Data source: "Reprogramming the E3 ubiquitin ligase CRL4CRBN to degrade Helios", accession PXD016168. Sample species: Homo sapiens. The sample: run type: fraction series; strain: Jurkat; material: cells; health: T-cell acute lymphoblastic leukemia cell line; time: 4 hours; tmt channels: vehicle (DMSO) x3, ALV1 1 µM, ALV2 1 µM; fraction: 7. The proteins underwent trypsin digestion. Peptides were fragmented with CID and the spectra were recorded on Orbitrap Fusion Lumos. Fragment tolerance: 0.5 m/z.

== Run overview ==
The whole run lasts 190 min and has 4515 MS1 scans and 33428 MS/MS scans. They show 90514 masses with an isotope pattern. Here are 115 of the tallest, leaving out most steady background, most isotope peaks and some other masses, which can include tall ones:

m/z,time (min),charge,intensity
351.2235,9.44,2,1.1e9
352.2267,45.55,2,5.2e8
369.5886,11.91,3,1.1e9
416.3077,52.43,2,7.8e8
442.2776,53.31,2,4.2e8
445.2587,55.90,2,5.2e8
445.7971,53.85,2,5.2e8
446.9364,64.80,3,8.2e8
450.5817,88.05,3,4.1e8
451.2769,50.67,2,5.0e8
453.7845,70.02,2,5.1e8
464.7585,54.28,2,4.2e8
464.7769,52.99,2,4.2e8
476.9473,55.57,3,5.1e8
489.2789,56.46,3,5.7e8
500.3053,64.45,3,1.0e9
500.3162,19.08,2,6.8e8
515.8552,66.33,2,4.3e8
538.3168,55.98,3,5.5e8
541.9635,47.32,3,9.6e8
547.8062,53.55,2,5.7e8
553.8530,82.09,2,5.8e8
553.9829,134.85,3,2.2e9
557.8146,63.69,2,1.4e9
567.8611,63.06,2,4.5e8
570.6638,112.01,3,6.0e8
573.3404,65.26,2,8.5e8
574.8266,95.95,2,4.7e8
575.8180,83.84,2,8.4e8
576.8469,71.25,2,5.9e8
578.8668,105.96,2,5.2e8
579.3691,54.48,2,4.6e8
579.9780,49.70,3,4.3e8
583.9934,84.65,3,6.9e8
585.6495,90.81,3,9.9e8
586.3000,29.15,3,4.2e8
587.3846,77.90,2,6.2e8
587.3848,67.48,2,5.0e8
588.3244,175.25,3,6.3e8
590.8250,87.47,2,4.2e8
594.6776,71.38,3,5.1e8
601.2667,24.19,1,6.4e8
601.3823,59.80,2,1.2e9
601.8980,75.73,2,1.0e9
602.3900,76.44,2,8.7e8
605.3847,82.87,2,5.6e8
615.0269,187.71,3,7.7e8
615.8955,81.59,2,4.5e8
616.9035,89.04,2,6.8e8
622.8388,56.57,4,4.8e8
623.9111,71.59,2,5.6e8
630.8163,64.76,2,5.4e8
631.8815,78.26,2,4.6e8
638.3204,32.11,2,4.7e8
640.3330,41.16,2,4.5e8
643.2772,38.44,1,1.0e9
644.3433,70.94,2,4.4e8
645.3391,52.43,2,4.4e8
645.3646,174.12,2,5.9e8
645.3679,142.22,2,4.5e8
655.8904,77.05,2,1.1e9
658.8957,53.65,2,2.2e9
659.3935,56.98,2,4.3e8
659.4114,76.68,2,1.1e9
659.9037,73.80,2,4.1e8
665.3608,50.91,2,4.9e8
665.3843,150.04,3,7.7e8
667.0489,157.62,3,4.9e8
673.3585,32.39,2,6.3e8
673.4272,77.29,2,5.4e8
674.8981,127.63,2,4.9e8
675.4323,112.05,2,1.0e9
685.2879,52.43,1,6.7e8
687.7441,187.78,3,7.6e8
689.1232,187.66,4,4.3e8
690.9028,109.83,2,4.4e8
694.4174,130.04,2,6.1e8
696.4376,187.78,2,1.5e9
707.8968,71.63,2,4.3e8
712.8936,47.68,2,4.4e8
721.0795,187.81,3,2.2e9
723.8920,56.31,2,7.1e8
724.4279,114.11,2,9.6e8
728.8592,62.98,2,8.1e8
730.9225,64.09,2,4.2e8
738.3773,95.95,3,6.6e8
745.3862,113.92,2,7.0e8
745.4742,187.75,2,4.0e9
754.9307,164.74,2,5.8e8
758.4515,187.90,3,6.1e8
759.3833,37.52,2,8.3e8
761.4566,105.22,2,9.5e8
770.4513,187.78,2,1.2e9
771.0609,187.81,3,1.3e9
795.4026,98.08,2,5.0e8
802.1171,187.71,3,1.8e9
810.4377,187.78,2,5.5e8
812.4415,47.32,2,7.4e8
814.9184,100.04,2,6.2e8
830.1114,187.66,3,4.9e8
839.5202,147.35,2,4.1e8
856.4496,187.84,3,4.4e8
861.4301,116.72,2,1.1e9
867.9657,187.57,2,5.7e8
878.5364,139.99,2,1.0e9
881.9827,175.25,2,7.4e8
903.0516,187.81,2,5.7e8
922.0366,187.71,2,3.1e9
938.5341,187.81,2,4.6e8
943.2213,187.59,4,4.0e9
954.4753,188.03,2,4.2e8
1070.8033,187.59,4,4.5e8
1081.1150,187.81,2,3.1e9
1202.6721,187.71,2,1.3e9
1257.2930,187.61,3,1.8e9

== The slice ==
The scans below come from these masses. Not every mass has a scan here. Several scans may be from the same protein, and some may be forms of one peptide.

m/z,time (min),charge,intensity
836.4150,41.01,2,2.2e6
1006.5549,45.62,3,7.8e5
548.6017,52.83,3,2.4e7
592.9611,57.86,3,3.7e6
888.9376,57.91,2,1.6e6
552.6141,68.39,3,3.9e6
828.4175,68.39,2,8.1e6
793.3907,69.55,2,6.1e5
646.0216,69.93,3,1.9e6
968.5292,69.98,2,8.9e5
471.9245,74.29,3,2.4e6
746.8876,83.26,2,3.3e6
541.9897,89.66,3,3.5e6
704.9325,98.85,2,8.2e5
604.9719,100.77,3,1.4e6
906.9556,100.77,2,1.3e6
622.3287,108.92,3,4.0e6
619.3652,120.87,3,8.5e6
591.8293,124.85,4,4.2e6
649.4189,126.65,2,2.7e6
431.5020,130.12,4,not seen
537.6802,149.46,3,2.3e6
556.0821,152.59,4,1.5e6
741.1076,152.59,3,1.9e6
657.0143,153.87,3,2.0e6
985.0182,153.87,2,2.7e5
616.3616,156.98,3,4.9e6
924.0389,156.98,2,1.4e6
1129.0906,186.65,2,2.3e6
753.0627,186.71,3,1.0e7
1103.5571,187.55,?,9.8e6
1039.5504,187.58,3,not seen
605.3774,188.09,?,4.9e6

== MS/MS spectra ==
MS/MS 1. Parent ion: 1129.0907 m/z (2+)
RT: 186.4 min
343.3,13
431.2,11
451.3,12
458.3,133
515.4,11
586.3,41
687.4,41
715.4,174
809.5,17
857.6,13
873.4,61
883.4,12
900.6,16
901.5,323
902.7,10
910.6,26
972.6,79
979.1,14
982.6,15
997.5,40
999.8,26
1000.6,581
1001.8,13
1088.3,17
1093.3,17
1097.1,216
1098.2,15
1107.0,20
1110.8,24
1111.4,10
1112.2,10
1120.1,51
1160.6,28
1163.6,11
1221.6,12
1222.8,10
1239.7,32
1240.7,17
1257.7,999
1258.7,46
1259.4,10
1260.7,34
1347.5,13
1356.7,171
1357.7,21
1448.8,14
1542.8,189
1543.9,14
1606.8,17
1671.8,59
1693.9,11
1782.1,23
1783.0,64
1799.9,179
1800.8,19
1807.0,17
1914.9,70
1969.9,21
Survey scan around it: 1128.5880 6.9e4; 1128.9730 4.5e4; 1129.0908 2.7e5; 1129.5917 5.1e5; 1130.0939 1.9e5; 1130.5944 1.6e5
Assignment: (+229.16)-LDQEWVPYSTSASLYIR, probability 99%
Annotation: 343.3 = b(1); 451.3 = y(3); 458.3 = b(2); 586.3 = b(3); 687.4 = a(4); 715.4 = b(4); 873.4 = a(5); 883.4 = b(5)-H2O; 901.5 = b(5); 902.7 = b(5) iso1; 910.6 = y(8); 972.6 = a(6); 997.5 = y(9); 1000.6 = b(6); 1120.1 = precursor-H2O++; 1160.6 = y(10); 1239.7 = y(11)-H2O; 1257.7 = y(11); 1258.7 = y(11) iso1; 1260.7 = b(8); 1356.7 = y(12); 1357.7 = y(12) iso1; 1542.8 = y(13); 1543.9 = y(13) iso1; 1606.8 = b(12); 1671.8 = y(14); 1782.1 = y(15)-H2O; 1783.0 = y(15)-NH3; 1799.9 = y(15); 1800.8 = y(15) iso1; 1914.9 = y(16); 1969.9 = b(15)

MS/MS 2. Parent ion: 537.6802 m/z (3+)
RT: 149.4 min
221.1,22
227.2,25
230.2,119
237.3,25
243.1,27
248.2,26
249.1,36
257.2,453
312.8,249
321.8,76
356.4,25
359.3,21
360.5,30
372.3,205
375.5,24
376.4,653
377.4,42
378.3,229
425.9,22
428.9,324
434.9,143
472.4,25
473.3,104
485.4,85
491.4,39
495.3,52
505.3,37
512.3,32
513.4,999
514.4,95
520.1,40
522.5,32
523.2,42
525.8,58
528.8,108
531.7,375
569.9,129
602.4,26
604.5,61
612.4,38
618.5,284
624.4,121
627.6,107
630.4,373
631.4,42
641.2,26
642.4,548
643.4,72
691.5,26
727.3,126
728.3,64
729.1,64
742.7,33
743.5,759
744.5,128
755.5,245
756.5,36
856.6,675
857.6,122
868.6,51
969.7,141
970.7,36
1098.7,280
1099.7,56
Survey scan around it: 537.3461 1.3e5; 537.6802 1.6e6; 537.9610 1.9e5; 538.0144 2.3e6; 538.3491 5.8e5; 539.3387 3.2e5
Assignment: (+229.16)-TLSVLLLEHK(+229.16), probability 99%
Annotation: 257.2 = y(2)++; 321.8 = y(3)++; 359.3 = y(1)-NH3; 372.3 = b(5)++; 376.4 = y(1); 377.4 = y(1) iso1; 378.3 = y(4)++; 428.9 = b(6)++; 434.9 = y(5)++; 485.4 = b(7)++; 491.4 = y(6)++; 495.3 = y(2)-H2O; 513.4 = y(2); 514.4 = y(2) iso1; 531.7 = precursor-H2O+++; 602.4 = a(4); 612.4 = b(4)-H2O; 618.5 = b(9)++; 624.4 = y(3)-H2O; 630.4 = b(4); 631.4 = b(4) iso1; 641.2 = y(9)++; 642.4 = y(3); 643.4 = y(3) iso1; 743.5 = b(5); 744.5 = b(5) iso1; 755.5 = y(4); 756.5 = y(4) iso1; 856.6 = b(6); 857.6 = b(6) iso1; 868.6 = y(5); 969.7 = b(7); 970.7 = b(7) iso1; 1098.7 = b(8); 1099.7 = b(8) iso1

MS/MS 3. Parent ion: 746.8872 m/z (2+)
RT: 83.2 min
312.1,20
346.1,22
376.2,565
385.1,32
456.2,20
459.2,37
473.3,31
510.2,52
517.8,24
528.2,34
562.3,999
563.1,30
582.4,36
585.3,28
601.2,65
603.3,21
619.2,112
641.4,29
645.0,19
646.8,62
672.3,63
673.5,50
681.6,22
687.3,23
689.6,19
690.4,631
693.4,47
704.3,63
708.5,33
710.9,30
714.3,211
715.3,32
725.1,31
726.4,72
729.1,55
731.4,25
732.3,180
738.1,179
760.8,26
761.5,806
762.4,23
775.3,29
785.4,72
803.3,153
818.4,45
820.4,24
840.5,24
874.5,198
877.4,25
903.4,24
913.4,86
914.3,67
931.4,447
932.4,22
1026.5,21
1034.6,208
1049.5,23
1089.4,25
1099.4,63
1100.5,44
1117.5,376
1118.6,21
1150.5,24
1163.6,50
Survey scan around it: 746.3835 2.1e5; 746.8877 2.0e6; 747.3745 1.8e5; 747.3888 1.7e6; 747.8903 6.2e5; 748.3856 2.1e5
Assignment: ISEEC(+57.02)IAQWK(+229.16), probability 99%
Annotation: 312.1 = b(3)-H2O; 376.2 = y(1); 459.2 = b(4); 517.8 = y(6)++; 562.3 = y(2); 601.2 = b(5)-H2O; 619.2 = b(5); 690.4 = y(3); 704.3 = a(6); 714.3 = b(6)-H2O; 715.3 = b(6)-H2O iso1; 732.3 = b(6); 738.1 = precursor-H2O++; 761.5 = y(4); 762.4 = y(4) iso1; 785.4 = b(7)-H2O; 803.3 = b(7); 874.5 = y(5); 903.4 = a(8); 913.4 = b(8)-H2O; 931.4 = b(8); 932.4 = b(8) iso1; 1034.6 = y(6); 1099.4 = b(9)-H2O; 1117.5 = b(9); 1118.6 = b(9) iso1; 1163.6 = y(7)

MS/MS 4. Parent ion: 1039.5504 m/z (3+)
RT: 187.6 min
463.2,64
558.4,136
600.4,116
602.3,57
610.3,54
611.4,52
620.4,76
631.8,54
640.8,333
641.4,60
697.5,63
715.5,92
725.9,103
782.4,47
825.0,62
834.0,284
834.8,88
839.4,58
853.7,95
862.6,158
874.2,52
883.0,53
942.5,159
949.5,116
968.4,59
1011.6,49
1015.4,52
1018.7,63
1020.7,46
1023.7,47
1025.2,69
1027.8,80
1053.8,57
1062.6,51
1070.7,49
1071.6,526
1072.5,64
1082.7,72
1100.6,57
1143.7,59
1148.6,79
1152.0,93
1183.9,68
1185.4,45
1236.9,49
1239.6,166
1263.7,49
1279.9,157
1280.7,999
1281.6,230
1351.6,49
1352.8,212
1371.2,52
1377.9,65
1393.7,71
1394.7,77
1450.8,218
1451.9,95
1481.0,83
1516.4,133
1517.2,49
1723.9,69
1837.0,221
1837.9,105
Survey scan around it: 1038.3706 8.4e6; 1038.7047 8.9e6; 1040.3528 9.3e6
Assignment: (+229.16)-VTQPTGEEPALSNLGLPFSSFDHSK(+229.16), probability 99%
Annotation: 463.2 = y(2); 558.4 = b(3); 600.4 = y(3); 640.8 = y(9)++; 715.5 = y(4); 725.9 = y(11)++ or y(18)+++; 782.4 = y(12)++; 825.0 = b(14)-H2O++; 834.0 = b(14)++; 839.4 = y(13)++; 853.7 = b(15)-H2O++ or y(22)+++; 862.6 = b(15)++ or y(5); 874.2 = y(14)-H2O++; 883.0 = y(14)++; 942.5 = b(7); 949.5 = y(6); 1023.7 = y(17)++; 1071.6 = b(8); 1072.5 = b(8) iso1; 1143.7 = y(19)-H2O++; 1239.6 = b(10); 1263.7 = y(9)-NH3; 1279.9 = y(22)++; 1280.7 = y(9); 1281.6 = y(9) iso1; 1352.8 = b(11); 1371.2 = b(24)++; 1393.7 = y(10); 1394.7 = y(24)++; 1450.8 = y(11); 1451.9 = y(11) iso1; 1723.9 = b(15); 1837.0 = b(16); 1837.9 = b(16) iso1

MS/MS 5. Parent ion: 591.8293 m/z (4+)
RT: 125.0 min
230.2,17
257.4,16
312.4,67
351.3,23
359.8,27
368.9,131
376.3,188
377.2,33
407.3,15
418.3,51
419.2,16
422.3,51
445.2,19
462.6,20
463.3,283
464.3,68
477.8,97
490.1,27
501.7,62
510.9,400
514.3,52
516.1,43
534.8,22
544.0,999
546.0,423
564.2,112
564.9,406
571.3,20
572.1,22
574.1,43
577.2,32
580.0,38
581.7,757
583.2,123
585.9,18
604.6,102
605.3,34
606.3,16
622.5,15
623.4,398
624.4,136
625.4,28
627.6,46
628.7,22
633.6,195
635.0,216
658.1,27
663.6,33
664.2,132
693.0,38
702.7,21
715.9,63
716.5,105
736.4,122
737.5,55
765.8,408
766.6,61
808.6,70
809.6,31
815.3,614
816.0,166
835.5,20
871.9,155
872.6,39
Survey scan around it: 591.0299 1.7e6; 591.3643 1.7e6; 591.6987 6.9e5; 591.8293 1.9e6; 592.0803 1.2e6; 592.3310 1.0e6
Assignment: (+229.16)-AHVSPHEMLQAVVLC(+57.02)SK(+229.16), probability 90%
Annotation: 368.9 = y(4)++; 376.3 = y(1); 377.2 = y(1) iso1; 463.3 = y(2); 464.3 = y(2) iso1; 477.8 = b(11)+++; 510.9 = b(12)+++; 544.0 = b(13)+++; 605.3 = y(3)-H2O; 623.4 = y(3); 635.0 = b(15)+++; 715.9 = b(11)++; 736.4 = y(4); 737.5 = y(4) iso1; 765.8 = b(12)++; 815.3 = b(13)++; 835.5 = y(5); 871.9 = b(14)++

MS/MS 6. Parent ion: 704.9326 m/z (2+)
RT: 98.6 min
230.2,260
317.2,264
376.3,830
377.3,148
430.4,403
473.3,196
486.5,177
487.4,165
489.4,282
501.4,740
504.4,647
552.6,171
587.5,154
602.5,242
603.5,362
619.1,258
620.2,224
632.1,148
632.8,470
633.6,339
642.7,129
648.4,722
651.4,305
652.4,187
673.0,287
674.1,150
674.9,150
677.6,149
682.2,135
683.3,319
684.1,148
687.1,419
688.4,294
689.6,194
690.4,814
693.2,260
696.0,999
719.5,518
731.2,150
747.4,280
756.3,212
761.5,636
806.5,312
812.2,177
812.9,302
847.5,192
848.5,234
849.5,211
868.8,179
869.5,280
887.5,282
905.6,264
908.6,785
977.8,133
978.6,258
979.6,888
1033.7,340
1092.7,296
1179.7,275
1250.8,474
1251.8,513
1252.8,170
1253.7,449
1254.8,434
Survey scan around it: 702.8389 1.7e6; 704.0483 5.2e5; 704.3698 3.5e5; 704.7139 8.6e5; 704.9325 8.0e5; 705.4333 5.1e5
Assignment: (+229.16)-SLAFASVQK(+229.16), probability 99%
Annotation: 317.2 = b(1); 376.3 = y(1); 377.3 = y(1) iso1; 430.4 = b(2); 473.3 = a(3); 501.4 = b(3); 504.4 = y(2); 603.5 = y(3); 648.4 = b(4); 690.4 = y(4); 696.0 = precursor-H2O++; 719.5 = b(5); 761.5 = y(5); 806.5 = b(6); 887.5 = b(7)-H2O; 905.6 = b(7); 908.6 = y(6); 979.6 = y(7); 1033.7 = b(8); 1092.7 = y(8)

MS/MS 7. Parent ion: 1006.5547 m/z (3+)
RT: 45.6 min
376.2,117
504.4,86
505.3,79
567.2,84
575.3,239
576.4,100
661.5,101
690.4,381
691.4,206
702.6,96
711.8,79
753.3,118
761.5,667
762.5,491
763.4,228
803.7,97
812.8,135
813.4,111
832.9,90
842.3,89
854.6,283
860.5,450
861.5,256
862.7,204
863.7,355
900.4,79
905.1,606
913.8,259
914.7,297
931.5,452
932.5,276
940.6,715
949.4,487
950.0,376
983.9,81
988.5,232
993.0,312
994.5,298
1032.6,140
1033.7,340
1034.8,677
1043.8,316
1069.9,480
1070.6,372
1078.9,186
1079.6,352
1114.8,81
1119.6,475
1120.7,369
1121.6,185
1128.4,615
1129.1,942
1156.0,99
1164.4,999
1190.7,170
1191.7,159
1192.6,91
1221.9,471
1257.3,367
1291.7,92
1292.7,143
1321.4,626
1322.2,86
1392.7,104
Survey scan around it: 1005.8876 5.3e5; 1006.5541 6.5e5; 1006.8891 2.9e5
Assignment: (+229.16)-K(+229.16)GTTTN(+0.98)ATSTTTTTASTAVADAQK(+229.16) selected as M+1, probability 90%
Annotation: 376.2 = y(1); 504.4 = y(2); 567.2 = b(7)++; 575.3 = y(3); 576.4 = y(3) iso1; 661.5 = b(9)++; 690.4 = y(4); 691.4 = y(4) iso1; 711.8 = b(10)++; 761.5 = y(5); 813.4 = b(12)++; 854.6 = b(13)-H2O++; 860.5 = y(6); 861.5 = y(6) iso1; 863.7 = b(13)++; 905.1 = b(14)-H2O++; 931.5 = y(7); 932.5 = y(7) iso1; 940.6 = b(15)-H2O++; 949.4 = b(15)++; 993.0 = b(16)++; 1032.6 = y(8); 1043.8 = b(17)++; 1119.6 = y(9); 1120.7 = y(9) iso1; 1129.1 = b(19)++; 1164.4 = b(20)++; 1190.7 = y(10); 1191.7 = y(10) iso1; 1221.9 = b(21)++; 1257.3 = b(22)++; 1291.7 = y(11); 1321.4 = b(23)++; 1392.7 = y(12)

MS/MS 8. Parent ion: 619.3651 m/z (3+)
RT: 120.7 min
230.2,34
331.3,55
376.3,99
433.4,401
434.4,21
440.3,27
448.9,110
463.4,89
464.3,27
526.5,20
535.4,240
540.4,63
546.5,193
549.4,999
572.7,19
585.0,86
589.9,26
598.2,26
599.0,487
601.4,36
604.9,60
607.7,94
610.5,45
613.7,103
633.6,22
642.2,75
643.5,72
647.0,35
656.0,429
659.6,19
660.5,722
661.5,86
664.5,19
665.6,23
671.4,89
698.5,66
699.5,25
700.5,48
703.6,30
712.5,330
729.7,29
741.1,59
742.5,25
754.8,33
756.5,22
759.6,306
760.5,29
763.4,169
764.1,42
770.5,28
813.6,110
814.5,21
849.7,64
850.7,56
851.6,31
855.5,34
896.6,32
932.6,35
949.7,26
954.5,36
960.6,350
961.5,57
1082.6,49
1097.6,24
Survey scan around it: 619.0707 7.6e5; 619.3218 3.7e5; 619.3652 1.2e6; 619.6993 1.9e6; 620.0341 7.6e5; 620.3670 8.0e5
Assignment: (+229.16)-TPTLGGGFHVNLGK(+229.16), probability 99%
Annotation: 331.3 = b(1); 376.3 = y(1); 433.4 = y(2); 434.4 = y(2) iso1; 448.9 = y(6)++; 546.5 = y(3); 549.4 = b(9)++; 599.0 = b(10)++; 607.7 = y(10)++; 613.7 = precursor-H2O+++; 643.5 = y(4)-NH3; 656.0 = b(11)++; 660.5 = y(4); 661.5 = y(4) iso1; 671.4 = a(5); 712.5 = b(12)++; 741.1 = b(13)++; 756.5 = b(6); 759.6 = y(5); 760.5 = y(5) iso1; 763.4 = y(13)++; 813.6 = b(7); 814.5 = b(7) iso1; 896.6 = y(6); 960.6 = b(8); 961.5 = b(8) iso1; 1097.6 = b(9)

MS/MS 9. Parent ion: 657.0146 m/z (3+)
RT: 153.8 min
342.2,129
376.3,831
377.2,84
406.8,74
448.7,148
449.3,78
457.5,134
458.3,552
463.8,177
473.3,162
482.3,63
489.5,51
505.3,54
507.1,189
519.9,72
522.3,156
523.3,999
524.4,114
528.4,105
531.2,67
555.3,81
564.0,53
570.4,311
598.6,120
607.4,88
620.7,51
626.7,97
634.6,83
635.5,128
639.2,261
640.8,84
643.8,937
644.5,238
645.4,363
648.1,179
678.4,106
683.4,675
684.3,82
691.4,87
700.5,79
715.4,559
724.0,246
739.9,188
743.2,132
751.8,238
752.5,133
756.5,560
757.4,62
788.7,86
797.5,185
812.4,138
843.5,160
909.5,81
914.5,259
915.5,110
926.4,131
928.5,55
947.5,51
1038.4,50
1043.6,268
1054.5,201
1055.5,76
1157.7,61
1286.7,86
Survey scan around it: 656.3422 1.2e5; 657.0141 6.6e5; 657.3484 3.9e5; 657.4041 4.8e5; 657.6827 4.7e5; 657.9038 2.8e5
Assignment: (+229.16)-NILWSAENEC(+57.02)FK(+229.16), probability 99%
Annotation: 342.2 = y(3)++; 376.3 = y(1); 377.2 = y(1) iso1; 406.8 = y(4)++; 463.8 = y(5)++; 505.3 = y(2)-H2O; 522.3 = b(7)++; 523.3 = y(2); 524.4 = y(2) iso1; 528.4 = y(6)++; 564.0 = y(7)++; 570.4 = b(3); 607.4 = y(8)++; 643.8 = b(9)++; 683.4 = y(3); 684.3 = y(3) iso1; 691.4 = y(9)-H2O++; 700.5 = y(9)++; 724.0 = b(10)++; 756.5 = b(4); 757.4 = b(4) iso1; 797.5 = b(11)++; 812.4 = y(4); 843.5 = b(5); 914.5 = b(6); 915.5 = b(6) iso1; 926.4 = y(5); 1038.4 = y(6)-NH3; 1043.6 = b(7); 1157.7 = b(8); 1286.7 = b(9)

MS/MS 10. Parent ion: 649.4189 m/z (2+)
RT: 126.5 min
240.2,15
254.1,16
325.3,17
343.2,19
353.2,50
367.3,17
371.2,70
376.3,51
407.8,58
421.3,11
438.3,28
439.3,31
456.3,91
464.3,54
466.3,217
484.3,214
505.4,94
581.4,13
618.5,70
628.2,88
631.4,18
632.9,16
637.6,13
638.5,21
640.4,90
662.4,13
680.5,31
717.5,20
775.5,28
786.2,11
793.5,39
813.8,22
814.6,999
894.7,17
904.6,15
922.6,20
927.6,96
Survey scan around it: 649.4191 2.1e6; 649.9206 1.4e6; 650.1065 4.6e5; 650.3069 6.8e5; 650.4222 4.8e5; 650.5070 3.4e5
Assignment: LGTVLPVIEK(+229.16), probability 99%
Annotation: 353.2 = b(4)-H2O; 371.2 = b(4); 376.3 = y(1); 407.8 = y(5)++; 456.3 = a(5); 464.3 = y(6)++; 466.3 = b(5)-H2O; 484.3 = b(5); 505.4 = y(2); 581.4 = b(6); 618.5 = y(3); 640.4 = precursor-H2O++; 680.5 = b(7); 717.5 = y(4); 775.5 = b(8)-H2O; 793.5 = b(8); 814.6 = y(5); 904.6 = b(9)-H2O; 922.6 = b(9); 927.6 = y(6)

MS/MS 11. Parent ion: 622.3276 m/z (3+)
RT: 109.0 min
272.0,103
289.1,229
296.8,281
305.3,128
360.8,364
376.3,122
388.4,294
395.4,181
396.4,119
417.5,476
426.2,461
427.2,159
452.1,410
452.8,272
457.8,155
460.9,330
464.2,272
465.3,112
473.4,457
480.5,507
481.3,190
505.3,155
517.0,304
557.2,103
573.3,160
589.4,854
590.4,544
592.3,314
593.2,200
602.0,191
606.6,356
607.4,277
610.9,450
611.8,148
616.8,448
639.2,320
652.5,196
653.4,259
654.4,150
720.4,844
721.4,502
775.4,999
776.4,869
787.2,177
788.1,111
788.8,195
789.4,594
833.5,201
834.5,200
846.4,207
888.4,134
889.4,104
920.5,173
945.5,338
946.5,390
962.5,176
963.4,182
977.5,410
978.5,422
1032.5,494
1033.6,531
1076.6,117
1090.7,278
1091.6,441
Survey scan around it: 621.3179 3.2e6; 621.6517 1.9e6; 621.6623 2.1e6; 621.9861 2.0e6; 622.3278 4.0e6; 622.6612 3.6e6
Assignment: (+229.16)-AYQQLSGLWYHNR, probability 99%
Annotation: 289.1 = y(2); 388.4 = y(5)++; 426.2 = y(3); 427.2 = y(3) iso1; 460.9 = b(6)++; 464.2 = b(2); 465.3 = b(2) iso1; 473.4 = y(7)++; 517.0 = y(8)++; 573.3 = y(9)++; 589.4 = y(4); 592.3 = b(3); 639.2 = b(9)++; 720.4 = b(4) or b(10)++; 775.4 = y(5); 789.4 = b(11)++; 833.5 = b(5); 888.4 = y(6); 920.5 = b(6); 945.5 = y(7); 977.5 = b(7); 1032.5 = y(8); 1090.7 = b(8)

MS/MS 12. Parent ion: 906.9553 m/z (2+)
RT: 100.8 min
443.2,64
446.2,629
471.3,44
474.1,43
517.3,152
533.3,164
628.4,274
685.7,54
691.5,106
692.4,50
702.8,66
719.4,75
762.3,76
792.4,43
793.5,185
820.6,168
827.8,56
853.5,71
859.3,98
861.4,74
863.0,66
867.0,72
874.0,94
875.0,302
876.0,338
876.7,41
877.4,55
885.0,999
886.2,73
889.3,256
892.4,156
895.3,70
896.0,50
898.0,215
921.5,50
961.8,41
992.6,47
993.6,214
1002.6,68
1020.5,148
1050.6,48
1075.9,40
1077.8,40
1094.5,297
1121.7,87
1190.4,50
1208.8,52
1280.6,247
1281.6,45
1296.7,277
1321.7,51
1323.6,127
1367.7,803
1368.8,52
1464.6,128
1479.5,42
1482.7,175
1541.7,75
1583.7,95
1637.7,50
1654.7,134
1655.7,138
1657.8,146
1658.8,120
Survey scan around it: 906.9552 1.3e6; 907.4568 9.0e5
Assignment: (+229.16)-TDSWTTVTSMTTPR, probability 99%
Annotation: 446.2 = b(2); 533.3 = b(3); 692.4 = y(6); 719.4 = b(4); 792.4 = a(5); 793.5 = y(7); 820.6 = b(5); 892.4 = y(8); 898.0 = precursor-H2O++; 921.5 = b(6); 993.6 = y(9); 1002.6 = b(7)-H2O; 1020.5 = b(7); 1094.5 = y(10); 1121.7 = b(8); 1280.6 = y(11); 1281.6 = y(11) iso1; 1321.7 = b(10)-H2O; 1367.7 = y(12); 1368.8 = y(12) iso1; 1464.6 = y(13)-H2O; 1482.7 = y(13); 1541.7 = b(12)

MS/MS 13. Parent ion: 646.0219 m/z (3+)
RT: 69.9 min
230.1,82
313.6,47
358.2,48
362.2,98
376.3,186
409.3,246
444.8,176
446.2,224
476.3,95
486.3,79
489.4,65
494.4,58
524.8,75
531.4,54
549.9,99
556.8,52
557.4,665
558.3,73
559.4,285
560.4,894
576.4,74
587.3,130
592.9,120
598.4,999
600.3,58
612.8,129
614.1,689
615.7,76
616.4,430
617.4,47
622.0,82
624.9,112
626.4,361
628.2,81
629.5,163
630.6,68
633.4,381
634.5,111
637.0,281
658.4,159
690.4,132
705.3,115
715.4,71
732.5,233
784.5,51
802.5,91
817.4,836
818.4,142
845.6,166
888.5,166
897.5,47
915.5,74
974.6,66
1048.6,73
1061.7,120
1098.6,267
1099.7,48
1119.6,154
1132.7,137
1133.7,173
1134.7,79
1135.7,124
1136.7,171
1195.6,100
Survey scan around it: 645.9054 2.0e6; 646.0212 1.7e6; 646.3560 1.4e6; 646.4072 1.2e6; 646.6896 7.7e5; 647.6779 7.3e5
Assignment: (+229.16)-GAQASPPPIAPYPSPTR, probability 99%
Annotation: 358.2 = b(2); 409.3 = y(7)++; 444.8 = y(8)++; 486.3 = b(3); 524.8 = b(9)++; 549.9 = y(10)++; 557.4 = y(5) or b(4); 560.4 = b(10)++; 598.4 = y(11)++; 616.4 = a(5); 626.4 = b(5)-H2O; 690.4 = y(13)++ or b(12)++; 817.4 = y(7); 818.4 = y(7) iso1; 888.5 = y(8); 1048.6 = b(9); 1098.6 = y(10); 1099.7 = y(10) iso1; 1119.6 = b(10); 1195.6 = y(11)

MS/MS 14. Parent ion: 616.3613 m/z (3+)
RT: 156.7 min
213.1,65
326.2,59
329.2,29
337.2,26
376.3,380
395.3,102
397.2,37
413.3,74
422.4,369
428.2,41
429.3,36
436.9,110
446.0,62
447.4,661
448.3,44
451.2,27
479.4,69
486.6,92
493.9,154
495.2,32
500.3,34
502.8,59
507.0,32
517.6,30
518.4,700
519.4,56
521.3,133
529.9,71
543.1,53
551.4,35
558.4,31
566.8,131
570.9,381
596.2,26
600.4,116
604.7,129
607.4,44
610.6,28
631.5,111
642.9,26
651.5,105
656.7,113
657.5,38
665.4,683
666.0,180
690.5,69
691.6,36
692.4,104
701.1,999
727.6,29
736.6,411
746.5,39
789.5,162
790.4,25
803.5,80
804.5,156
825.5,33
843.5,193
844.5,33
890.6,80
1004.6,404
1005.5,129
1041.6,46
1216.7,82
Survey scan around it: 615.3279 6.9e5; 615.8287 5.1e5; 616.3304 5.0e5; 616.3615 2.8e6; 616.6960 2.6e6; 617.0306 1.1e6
Assignment: (+229.16)-ALEFVTNPDIAAK(+229.16), probability 99%
Annotation: 376.3 = y(1); 395.3 = b(5)++; 413.3 = y(6)-H2O++; 422.4 = y(6)++; 436.9 = b(6)-H2O++; 446.0 = b(6)++; 447.4 = y(2); 448.3 = y(2) iso1; 479.4 = y(7)++; 493.9 = b(7)-H2O++; 502.8 = b(7)++; 518.4 = y(3); 519.4 = y(3) iso1; 529.9 = y(8)++; 551.4 = b(8)++; 631.5 = y(4); 656.7 = b(10)-H2O++; 665.4 = b(10)++; 690.5 = b(4); 691.6 = b(4) iso1; 701.1 = b(11)++; 736.6 = b(12)++; 746.5 = y(5); 789.5 = b(5); 790.4 = b(5) iso1; 825.5 = y(6)-H2O; 843.5 = y(6); 844.5 = y(6) iso1; 890.6 = b(6); 1004.6 = b(7); 1005.5 = b(7) iso1; 1041.6 = y(8)-NH3; 1216.7 = b(9)

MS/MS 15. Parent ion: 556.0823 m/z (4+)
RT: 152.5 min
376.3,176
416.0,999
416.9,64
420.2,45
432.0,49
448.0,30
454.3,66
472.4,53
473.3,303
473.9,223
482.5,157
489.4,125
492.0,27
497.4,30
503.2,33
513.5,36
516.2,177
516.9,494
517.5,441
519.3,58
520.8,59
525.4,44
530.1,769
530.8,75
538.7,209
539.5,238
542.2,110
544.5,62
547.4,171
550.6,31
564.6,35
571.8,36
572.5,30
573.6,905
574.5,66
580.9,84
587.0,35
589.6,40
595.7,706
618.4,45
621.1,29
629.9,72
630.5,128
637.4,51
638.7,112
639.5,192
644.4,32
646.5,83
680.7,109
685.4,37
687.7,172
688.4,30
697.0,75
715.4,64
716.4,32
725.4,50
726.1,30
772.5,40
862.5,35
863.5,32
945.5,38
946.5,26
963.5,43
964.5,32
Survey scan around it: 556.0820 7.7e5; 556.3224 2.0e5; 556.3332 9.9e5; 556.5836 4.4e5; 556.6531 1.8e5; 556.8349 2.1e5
Assignment: (+229.16)-EVGEAFTILSDPK(+229.16)K(+229.16), probability 99%
Annotation: 376.3 = y(1); 416.0 = y(3)++; 473.3 = b(7)-H2O++ or y(4)++; 482.5 = b(7)++; 516.9 = y(5)++; 530.1 = b(8)-H2O++; 538.7 = b(8)++; 573.6 = y(6)++; 595.7 = b(9)++; 638.7 = b(10)++; 644.4 = b(4); 680.7 = y(8)++; 715.4 = b(5); 716.4 = b(5) iso1; 862.5 = b(6); 963.5 = b(7); 964.5 = b(7) iso1

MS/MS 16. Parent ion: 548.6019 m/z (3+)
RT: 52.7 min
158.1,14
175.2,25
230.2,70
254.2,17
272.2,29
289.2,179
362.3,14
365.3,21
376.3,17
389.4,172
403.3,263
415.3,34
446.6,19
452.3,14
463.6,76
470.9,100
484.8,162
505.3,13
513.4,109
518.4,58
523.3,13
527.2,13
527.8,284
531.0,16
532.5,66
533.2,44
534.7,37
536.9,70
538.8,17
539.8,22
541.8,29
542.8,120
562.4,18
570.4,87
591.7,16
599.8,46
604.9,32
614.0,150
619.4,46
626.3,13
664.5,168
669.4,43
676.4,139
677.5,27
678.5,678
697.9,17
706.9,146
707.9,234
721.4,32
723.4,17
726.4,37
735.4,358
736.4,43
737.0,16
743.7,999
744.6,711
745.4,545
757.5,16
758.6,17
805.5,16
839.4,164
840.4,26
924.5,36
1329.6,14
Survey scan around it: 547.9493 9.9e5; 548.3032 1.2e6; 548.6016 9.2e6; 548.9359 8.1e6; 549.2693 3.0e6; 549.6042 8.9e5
Assignment: unidentified

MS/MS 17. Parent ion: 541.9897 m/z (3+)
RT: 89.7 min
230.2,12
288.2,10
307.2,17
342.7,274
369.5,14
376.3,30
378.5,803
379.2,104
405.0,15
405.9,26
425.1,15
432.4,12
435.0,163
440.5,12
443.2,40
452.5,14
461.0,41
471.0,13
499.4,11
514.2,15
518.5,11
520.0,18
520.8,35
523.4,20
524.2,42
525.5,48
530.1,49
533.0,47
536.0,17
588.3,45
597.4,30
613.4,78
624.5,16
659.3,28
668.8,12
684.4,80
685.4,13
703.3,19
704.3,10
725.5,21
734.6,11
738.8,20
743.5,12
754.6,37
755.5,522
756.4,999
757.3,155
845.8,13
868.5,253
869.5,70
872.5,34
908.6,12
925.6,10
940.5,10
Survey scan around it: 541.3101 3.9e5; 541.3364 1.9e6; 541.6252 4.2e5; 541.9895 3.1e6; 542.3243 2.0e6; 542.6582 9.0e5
Assignment: (+229.16)-AVVNAAIPAYHLR, probability 99%
Annotation: 342.7 = b(5)++; 378.5 = b(6)++ or y(6)++; 435.0 = b(7)++; 588.3 = y(4); 613.4 = b(4); 659.3 = y(5); 684.4 = b(5); 685.4 = b(5) iso1; 725.5 = b(12)++; 755.5 = b(6); 756.4 = y(6); 757.3 = y(6) iso1; 868.5 = b(7)

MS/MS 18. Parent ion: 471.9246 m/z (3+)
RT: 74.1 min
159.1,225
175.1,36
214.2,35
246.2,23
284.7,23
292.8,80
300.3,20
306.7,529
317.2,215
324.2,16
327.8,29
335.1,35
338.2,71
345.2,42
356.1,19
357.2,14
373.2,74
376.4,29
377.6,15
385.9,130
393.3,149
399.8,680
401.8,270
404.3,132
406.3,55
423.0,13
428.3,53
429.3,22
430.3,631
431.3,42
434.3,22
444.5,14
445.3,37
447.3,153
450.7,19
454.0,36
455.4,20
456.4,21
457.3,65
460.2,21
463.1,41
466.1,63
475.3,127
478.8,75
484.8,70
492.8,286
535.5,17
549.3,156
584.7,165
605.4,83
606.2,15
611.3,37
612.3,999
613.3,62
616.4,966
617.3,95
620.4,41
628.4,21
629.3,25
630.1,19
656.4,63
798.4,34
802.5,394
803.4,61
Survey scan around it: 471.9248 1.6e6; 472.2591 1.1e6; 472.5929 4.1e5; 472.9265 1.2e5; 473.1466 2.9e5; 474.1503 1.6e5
Assignment: (+229.16)-SSAHWWLAAR, probability 99%
Annotation: 159.1 = immonium W; 175.1 = y(1); 246.2 = y(2); 306.7 = b(4)++; 317.2 = y(3) or b(1); 399.8 = b(5)++; 401.8 = y(6)++; 404.3 = b(2); 430.3 = y(4); 431.3 = y(4) iso1; 447.3 = a(3); 457.3 = b(3)-H2O; 475.3 = b(3); 492.8 = b(6)++; 549.3 = y(9)++ or b(7)++; 584.7 = b(8)++; 612.3 = b(4); 613.3 = b(4) iso1; 616.4 = y(5); 617.3 = y(5) iso1; 620.4 = b(9)++; 798.4 = b(5); 802.5 = y(6); 803.4 = y(6) iso1

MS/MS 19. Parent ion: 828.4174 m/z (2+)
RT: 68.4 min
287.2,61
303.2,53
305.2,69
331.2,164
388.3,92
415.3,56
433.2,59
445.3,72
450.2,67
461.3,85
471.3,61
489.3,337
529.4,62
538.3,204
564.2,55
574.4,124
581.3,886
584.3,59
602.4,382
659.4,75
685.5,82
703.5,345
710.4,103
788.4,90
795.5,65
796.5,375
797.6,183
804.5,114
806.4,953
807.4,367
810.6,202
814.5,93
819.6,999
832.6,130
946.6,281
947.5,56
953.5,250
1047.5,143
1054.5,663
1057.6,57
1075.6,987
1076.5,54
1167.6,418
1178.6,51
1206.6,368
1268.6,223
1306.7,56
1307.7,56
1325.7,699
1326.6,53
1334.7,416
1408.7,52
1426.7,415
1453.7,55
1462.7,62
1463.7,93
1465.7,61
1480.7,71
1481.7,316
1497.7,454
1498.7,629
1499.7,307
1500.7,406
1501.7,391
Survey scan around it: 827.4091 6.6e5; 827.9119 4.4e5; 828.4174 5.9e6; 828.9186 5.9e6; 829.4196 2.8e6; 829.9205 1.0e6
Assignment: (+229.16)-TGTLTENEMQFR, probability 99%
Annotation: 303.2 = a(1); 305.2 = y(2)-NH3; 331.2 = b(1); 388.3 = b(2); 433.2 = y(3)-NH3; 450.2 = y(3); 461.3 = a(3); 471.3 = b(3)-H2O; 489.3 = b(3); 564.2 = y(4)-NH3; 574.4 = a(4); 581.3 = y(4); 602.4 = b(4); 685.5 = b(5)-H2O; 703.5 = b(5); 710.4 = y(5); 804.5 = a(6); 814.5 = b(6)-H2O; 819.6 = precursor-H2O++; 832.6 = b(6); 946.6 = b(7); 947.5 = b(7) iso1; 953.5 = y(7); 1047.5 = a(8); 1054.5 = y(8); 1057.6 = b(8)-H2O; 1075.6 = b(8); 1076.5 = b(8) iso1; 1167.6 = y(9); 1178.6 = a(9); 1206.6 = b(9); 1268.6 = y(10); 1306.7 = a(10); 1325.7 = y(11); 1326.6 = y(11) iso1; 1334.7 = b(10); 1453.7 = a(11); 1463.7 = b(11)-H2O; 1481.7 = b(11)

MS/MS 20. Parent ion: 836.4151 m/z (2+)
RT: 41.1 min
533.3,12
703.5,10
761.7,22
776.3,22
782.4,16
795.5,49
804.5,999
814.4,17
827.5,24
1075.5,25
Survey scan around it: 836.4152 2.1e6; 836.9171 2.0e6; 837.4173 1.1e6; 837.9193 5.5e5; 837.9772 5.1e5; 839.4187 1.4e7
Assignment: (+229.16)-TGTLTENEM(+15.99)QFR, probability 60%
Annotation: 703.5 = b(5); 804.5 = a(6); 814.4 = b(6)-H2O; 827.5 = precursor-H2O++; 1075.5 = b(8)

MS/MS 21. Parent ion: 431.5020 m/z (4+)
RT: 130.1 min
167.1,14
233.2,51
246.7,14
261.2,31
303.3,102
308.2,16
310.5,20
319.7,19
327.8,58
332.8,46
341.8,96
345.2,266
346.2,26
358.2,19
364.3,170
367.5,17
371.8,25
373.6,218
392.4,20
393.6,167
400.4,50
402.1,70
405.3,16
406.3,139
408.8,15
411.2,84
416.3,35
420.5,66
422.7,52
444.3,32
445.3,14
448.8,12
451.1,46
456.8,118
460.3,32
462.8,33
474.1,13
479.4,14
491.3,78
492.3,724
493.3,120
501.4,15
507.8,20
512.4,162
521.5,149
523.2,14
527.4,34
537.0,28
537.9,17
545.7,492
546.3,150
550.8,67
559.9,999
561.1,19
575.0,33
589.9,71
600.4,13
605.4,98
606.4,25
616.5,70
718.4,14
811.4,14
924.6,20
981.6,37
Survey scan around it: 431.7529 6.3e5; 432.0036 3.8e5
Assignment: (+229.16)-TLTHEIGHIFGLR, probability 99%
Annotation: 303.3 = a(1) or y(5)++; 341.8 = b(4)++; 345.2 = y(3); 371.8 = y(6)++; 373.6 = b(8)+++; 393.6 = y(10)+++; 400.4 = y(7)++; 406.3 = b(5)++; 411.2 = b(9)+++; 416.3 = a(2); 444.3 = b(2); 456.8 = y(8)++; 462.8 = b(6)++; 491.3 = b(7)++; 492.3 = y(4); 493.3 = y(4) iso1; 512.4 = y(9)-H2O++; 521.5 = y(9)++; 527.4 = b(3)-H2O; 545.7 = b(3); 550.8 = b(8)-H2O++; 559.9 = b(8)++; 589.9 = y(10)++; 605.4 = y(5); 606.4 = y(5) iso1; 616.5 = b(9)++; 924.6 = b(6); 981.6 = b(7)

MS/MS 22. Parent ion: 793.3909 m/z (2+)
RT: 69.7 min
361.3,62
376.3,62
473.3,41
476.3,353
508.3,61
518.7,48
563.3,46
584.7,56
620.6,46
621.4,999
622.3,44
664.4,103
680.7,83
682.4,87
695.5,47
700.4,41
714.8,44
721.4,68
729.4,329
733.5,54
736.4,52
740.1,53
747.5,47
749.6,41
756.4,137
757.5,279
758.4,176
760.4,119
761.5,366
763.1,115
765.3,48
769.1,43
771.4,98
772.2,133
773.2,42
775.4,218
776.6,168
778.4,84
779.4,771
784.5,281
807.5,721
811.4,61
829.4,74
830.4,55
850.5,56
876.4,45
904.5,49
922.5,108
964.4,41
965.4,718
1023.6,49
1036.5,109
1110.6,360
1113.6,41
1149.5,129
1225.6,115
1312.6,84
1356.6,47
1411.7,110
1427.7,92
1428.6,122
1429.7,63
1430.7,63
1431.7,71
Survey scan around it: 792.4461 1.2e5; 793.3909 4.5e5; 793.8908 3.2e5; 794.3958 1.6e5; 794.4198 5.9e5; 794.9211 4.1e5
Assignment: (+229.16)-MDSTN(+0.98)ADALYVR, probability 99%
Annotation: 361.3 = b(1); 476.3 = b(2); 563.3 = b(3); 621.4 = y(5); 622.3 = y(5) iso1; 664.4 = b(4); 736.4 = y(6); 761.5 = b(5)-H2O; 779.4 = b(5); 784.5 = precursor-H2O++; 807.5 = y(7); 850.5 = b(6); 904.5 = y(8)-H2O; 922.5 = y(8); 965.4 = b(7); 1023.6 = y(9); 1036.5 = b(8); 1110.6 = y(10); 1149.5 = b(9); 1225.6 = y(11); 1312.6 = b(10); 1411.7 = b(11)

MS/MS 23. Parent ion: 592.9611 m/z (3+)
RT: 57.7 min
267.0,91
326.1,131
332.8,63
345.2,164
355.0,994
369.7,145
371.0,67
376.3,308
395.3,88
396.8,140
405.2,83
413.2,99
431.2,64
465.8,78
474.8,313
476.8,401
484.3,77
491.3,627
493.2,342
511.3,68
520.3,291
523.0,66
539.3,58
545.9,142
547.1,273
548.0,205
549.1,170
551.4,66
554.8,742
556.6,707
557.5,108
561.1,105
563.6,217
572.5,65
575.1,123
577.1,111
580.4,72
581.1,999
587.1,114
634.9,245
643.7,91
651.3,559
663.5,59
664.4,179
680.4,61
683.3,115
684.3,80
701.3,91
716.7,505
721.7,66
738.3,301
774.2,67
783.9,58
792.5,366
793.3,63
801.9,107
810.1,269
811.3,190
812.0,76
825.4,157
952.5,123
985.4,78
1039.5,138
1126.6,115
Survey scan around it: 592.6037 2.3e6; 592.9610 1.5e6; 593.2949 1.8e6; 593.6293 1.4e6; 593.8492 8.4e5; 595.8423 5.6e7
Assignment: (+229.16)-FSSLQC(+57.02)SSC(+57.02)DK(+229.16), probability 99%
Annotation: 326.1 = y(3)++; 369.7 = y(4)++; 376.3 = y(1); 396.8 = b(5)++; 413.2 = y(5)++; 476.8 = b(6)++; 484.3 = y(6)-H2O++; 491.3 = y(2); 493.2 = y(6)++; 511.3 = b(7)-H2O++; 520.3 = b(7)++; 551.4 = b(3); 554.8 = b(8)-H2O++; 563.6 = b(8)++; 587.1 = precursor-H2O+++; 634.9 = b(9)-H2O++; 643.7 = b(9)++; 651.3 = y(3); 664.4 = b(4); 701.3 = b(10)++ or y(10)++; 738.3 = y(4); 792.5 = b(5); 793.3 = b(5) iso1; 825.4 = y(5); 952.5 = b(6); 985.4 = y(6); 1039.5 = b(7); 1126.6 = b(8)

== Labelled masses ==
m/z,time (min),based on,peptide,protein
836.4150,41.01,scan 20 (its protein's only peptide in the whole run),(+229.16)-TGTLTENEM(+15.99)QFR (uncertain),"ATP11B, if the peptide is right (rests on one peptide)"
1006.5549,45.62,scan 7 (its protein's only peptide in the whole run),(+229.16)-K(+229.16)GTTTN(+0.98)ATSTTTTTASTAVADAQK(+229.16) selected as M+1,SAP30BP (rests on one peptide)
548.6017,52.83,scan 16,unassigned,-
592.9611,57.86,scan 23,(+229.16)-FSSLQC(+57.02)SSC(+57.02)DK(+229.16),ZBTB40
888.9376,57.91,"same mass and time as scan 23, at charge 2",(+229.16)-FSSLQC(+57.02)SSC(+57.02)DK(+229.16),ZBTB40
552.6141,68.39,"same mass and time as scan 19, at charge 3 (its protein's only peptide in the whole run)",(+229.16)-TGTLTENEMQFR,ATP11B (rests on one peptide)
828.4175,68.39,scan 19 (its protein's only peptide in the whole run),(+229.16)-TGTLTENEMQFR,ATP11B (rests on one peptide)
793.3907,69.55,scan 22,(+229.16)-MDSTN(+0.98)ADALYVR,DNAJC7
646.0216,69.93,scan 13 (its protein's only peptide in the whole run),(+229.16)-GAQASPPPIAPYPSPTR,IKBKE (rests on one peptide)
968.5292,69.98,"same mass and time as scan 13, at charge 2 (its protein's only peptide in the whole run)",(+229.16)-GAQASPPPIAPYPSPTR,IKBKE (rests on one peptide)
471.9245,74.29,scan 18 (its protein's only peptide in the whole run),(+229.16)-SSAHWWLAAR,NCKIPSD (rests on one peptide)
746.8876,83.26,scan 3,ISEEC(+57.02)IAQWK(+229.16),YARS1
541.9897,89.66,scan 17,(+229.16)-AVVNAAIPAYHLR,UHMK1
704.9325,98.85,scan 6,(+229.16)-SLAFASVQK(+229.16),UTP20
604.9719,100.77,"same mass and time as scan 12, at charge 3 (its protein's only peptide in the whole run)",(+229.16)-TDSWTTVTSMTTPR,KLHL12 (rests on one peptide)
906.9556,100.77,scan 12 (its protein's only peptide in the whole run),(+229.16)-TDSWTTVTSMTTPR,KLHL12 (rests on one peptide)
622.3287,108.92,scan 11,(+229.16)-AYQQLSGLWYHNR,ZBTB40
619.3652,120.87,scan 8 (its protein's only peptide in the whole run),(+229.16)-TPTLGGGFHVNLGK(+229.16),BRF1 (rests on one peptide)
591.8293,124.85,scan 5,(+229.16)-AHVSPHEMLQAVVLC(+57.02)SK(+229.16),USP39
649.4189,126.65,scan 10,LGTVLPVIEK(+229.16),UTP20
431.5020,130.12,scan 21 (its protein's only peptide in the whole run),(+229.16)-TLTHEIGHIFGLR,AMZ2 (rests on one peptide)
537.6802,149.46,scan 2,(+229.16)-TLSVLLLEHK(+229.16),ZBTB40
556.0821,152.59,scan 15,(+229.16)-EVGEAFTILSDPK(+229.16)K(+229.16),DNAJC7
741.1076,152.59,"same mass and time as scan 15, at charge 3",(+229.16)-EVGEAFTILSDPK(+229.16)K(+229.16),DNAJC7
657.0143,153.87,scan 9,(+229.16)-NILWSAENEC(+57.02)FK(+229.16),UHMK1
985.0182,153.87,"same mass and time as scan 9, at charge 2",(+229.16)-NILWSAENEC(+57.02)FK(+229.16),UHMK1
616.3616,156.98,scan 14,(+229.16)-ALEFVTNPDIAAK(+229.16),UTP20
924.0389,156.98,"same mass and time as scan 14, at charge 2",(+229.16)-ALEFVTNPDIAAK(+229.16),UTP20
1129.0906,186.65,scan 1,(+229.16)-LDQEWVPYSTSASLYIR,BCAT1
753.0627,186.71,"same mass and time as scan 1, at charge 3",(+229.16)-LDQEWVPYSTSASLYIR,BCAT1
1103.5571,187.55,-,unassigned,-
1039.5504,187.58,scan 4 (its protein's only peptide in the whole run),(+229.16)-VTQPTGEEPALSNLGLPFSSFDHSK(+229.16),PCGF1 (rests on one peptide)
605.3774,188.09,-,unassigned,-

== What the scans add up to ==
- Scans 2, 11 and 23: 3 peptides of Zinc finger and BTB domain-containing protein 40 (ZBTB40, Q9NUA8). These scans cover residues 349-358, 1014-1026 and 1043-1053 of its 1239 residues.
- Scans 6, 10 and 14: 3 peptides of Small subunit processome component 20 homolog (UTP20, O75691). These scans cover residues 2403-2412, 2710-2718 and 2732-2744 of its 2785 residues.
- Scans 9 and 17: 2 peptides of Serine/threonine-protein kinase Kist (UHMK1, Q8TAS1). These scans cover residues 163-174 and 266-278 of its 419 residues.
- Scans 15 and 22: 2 peptides of DnaJ homolog subfamily C member 7 (DNAJC7, Q99615). These scans cover residues 205-216 and 430-443 of its 494 residues.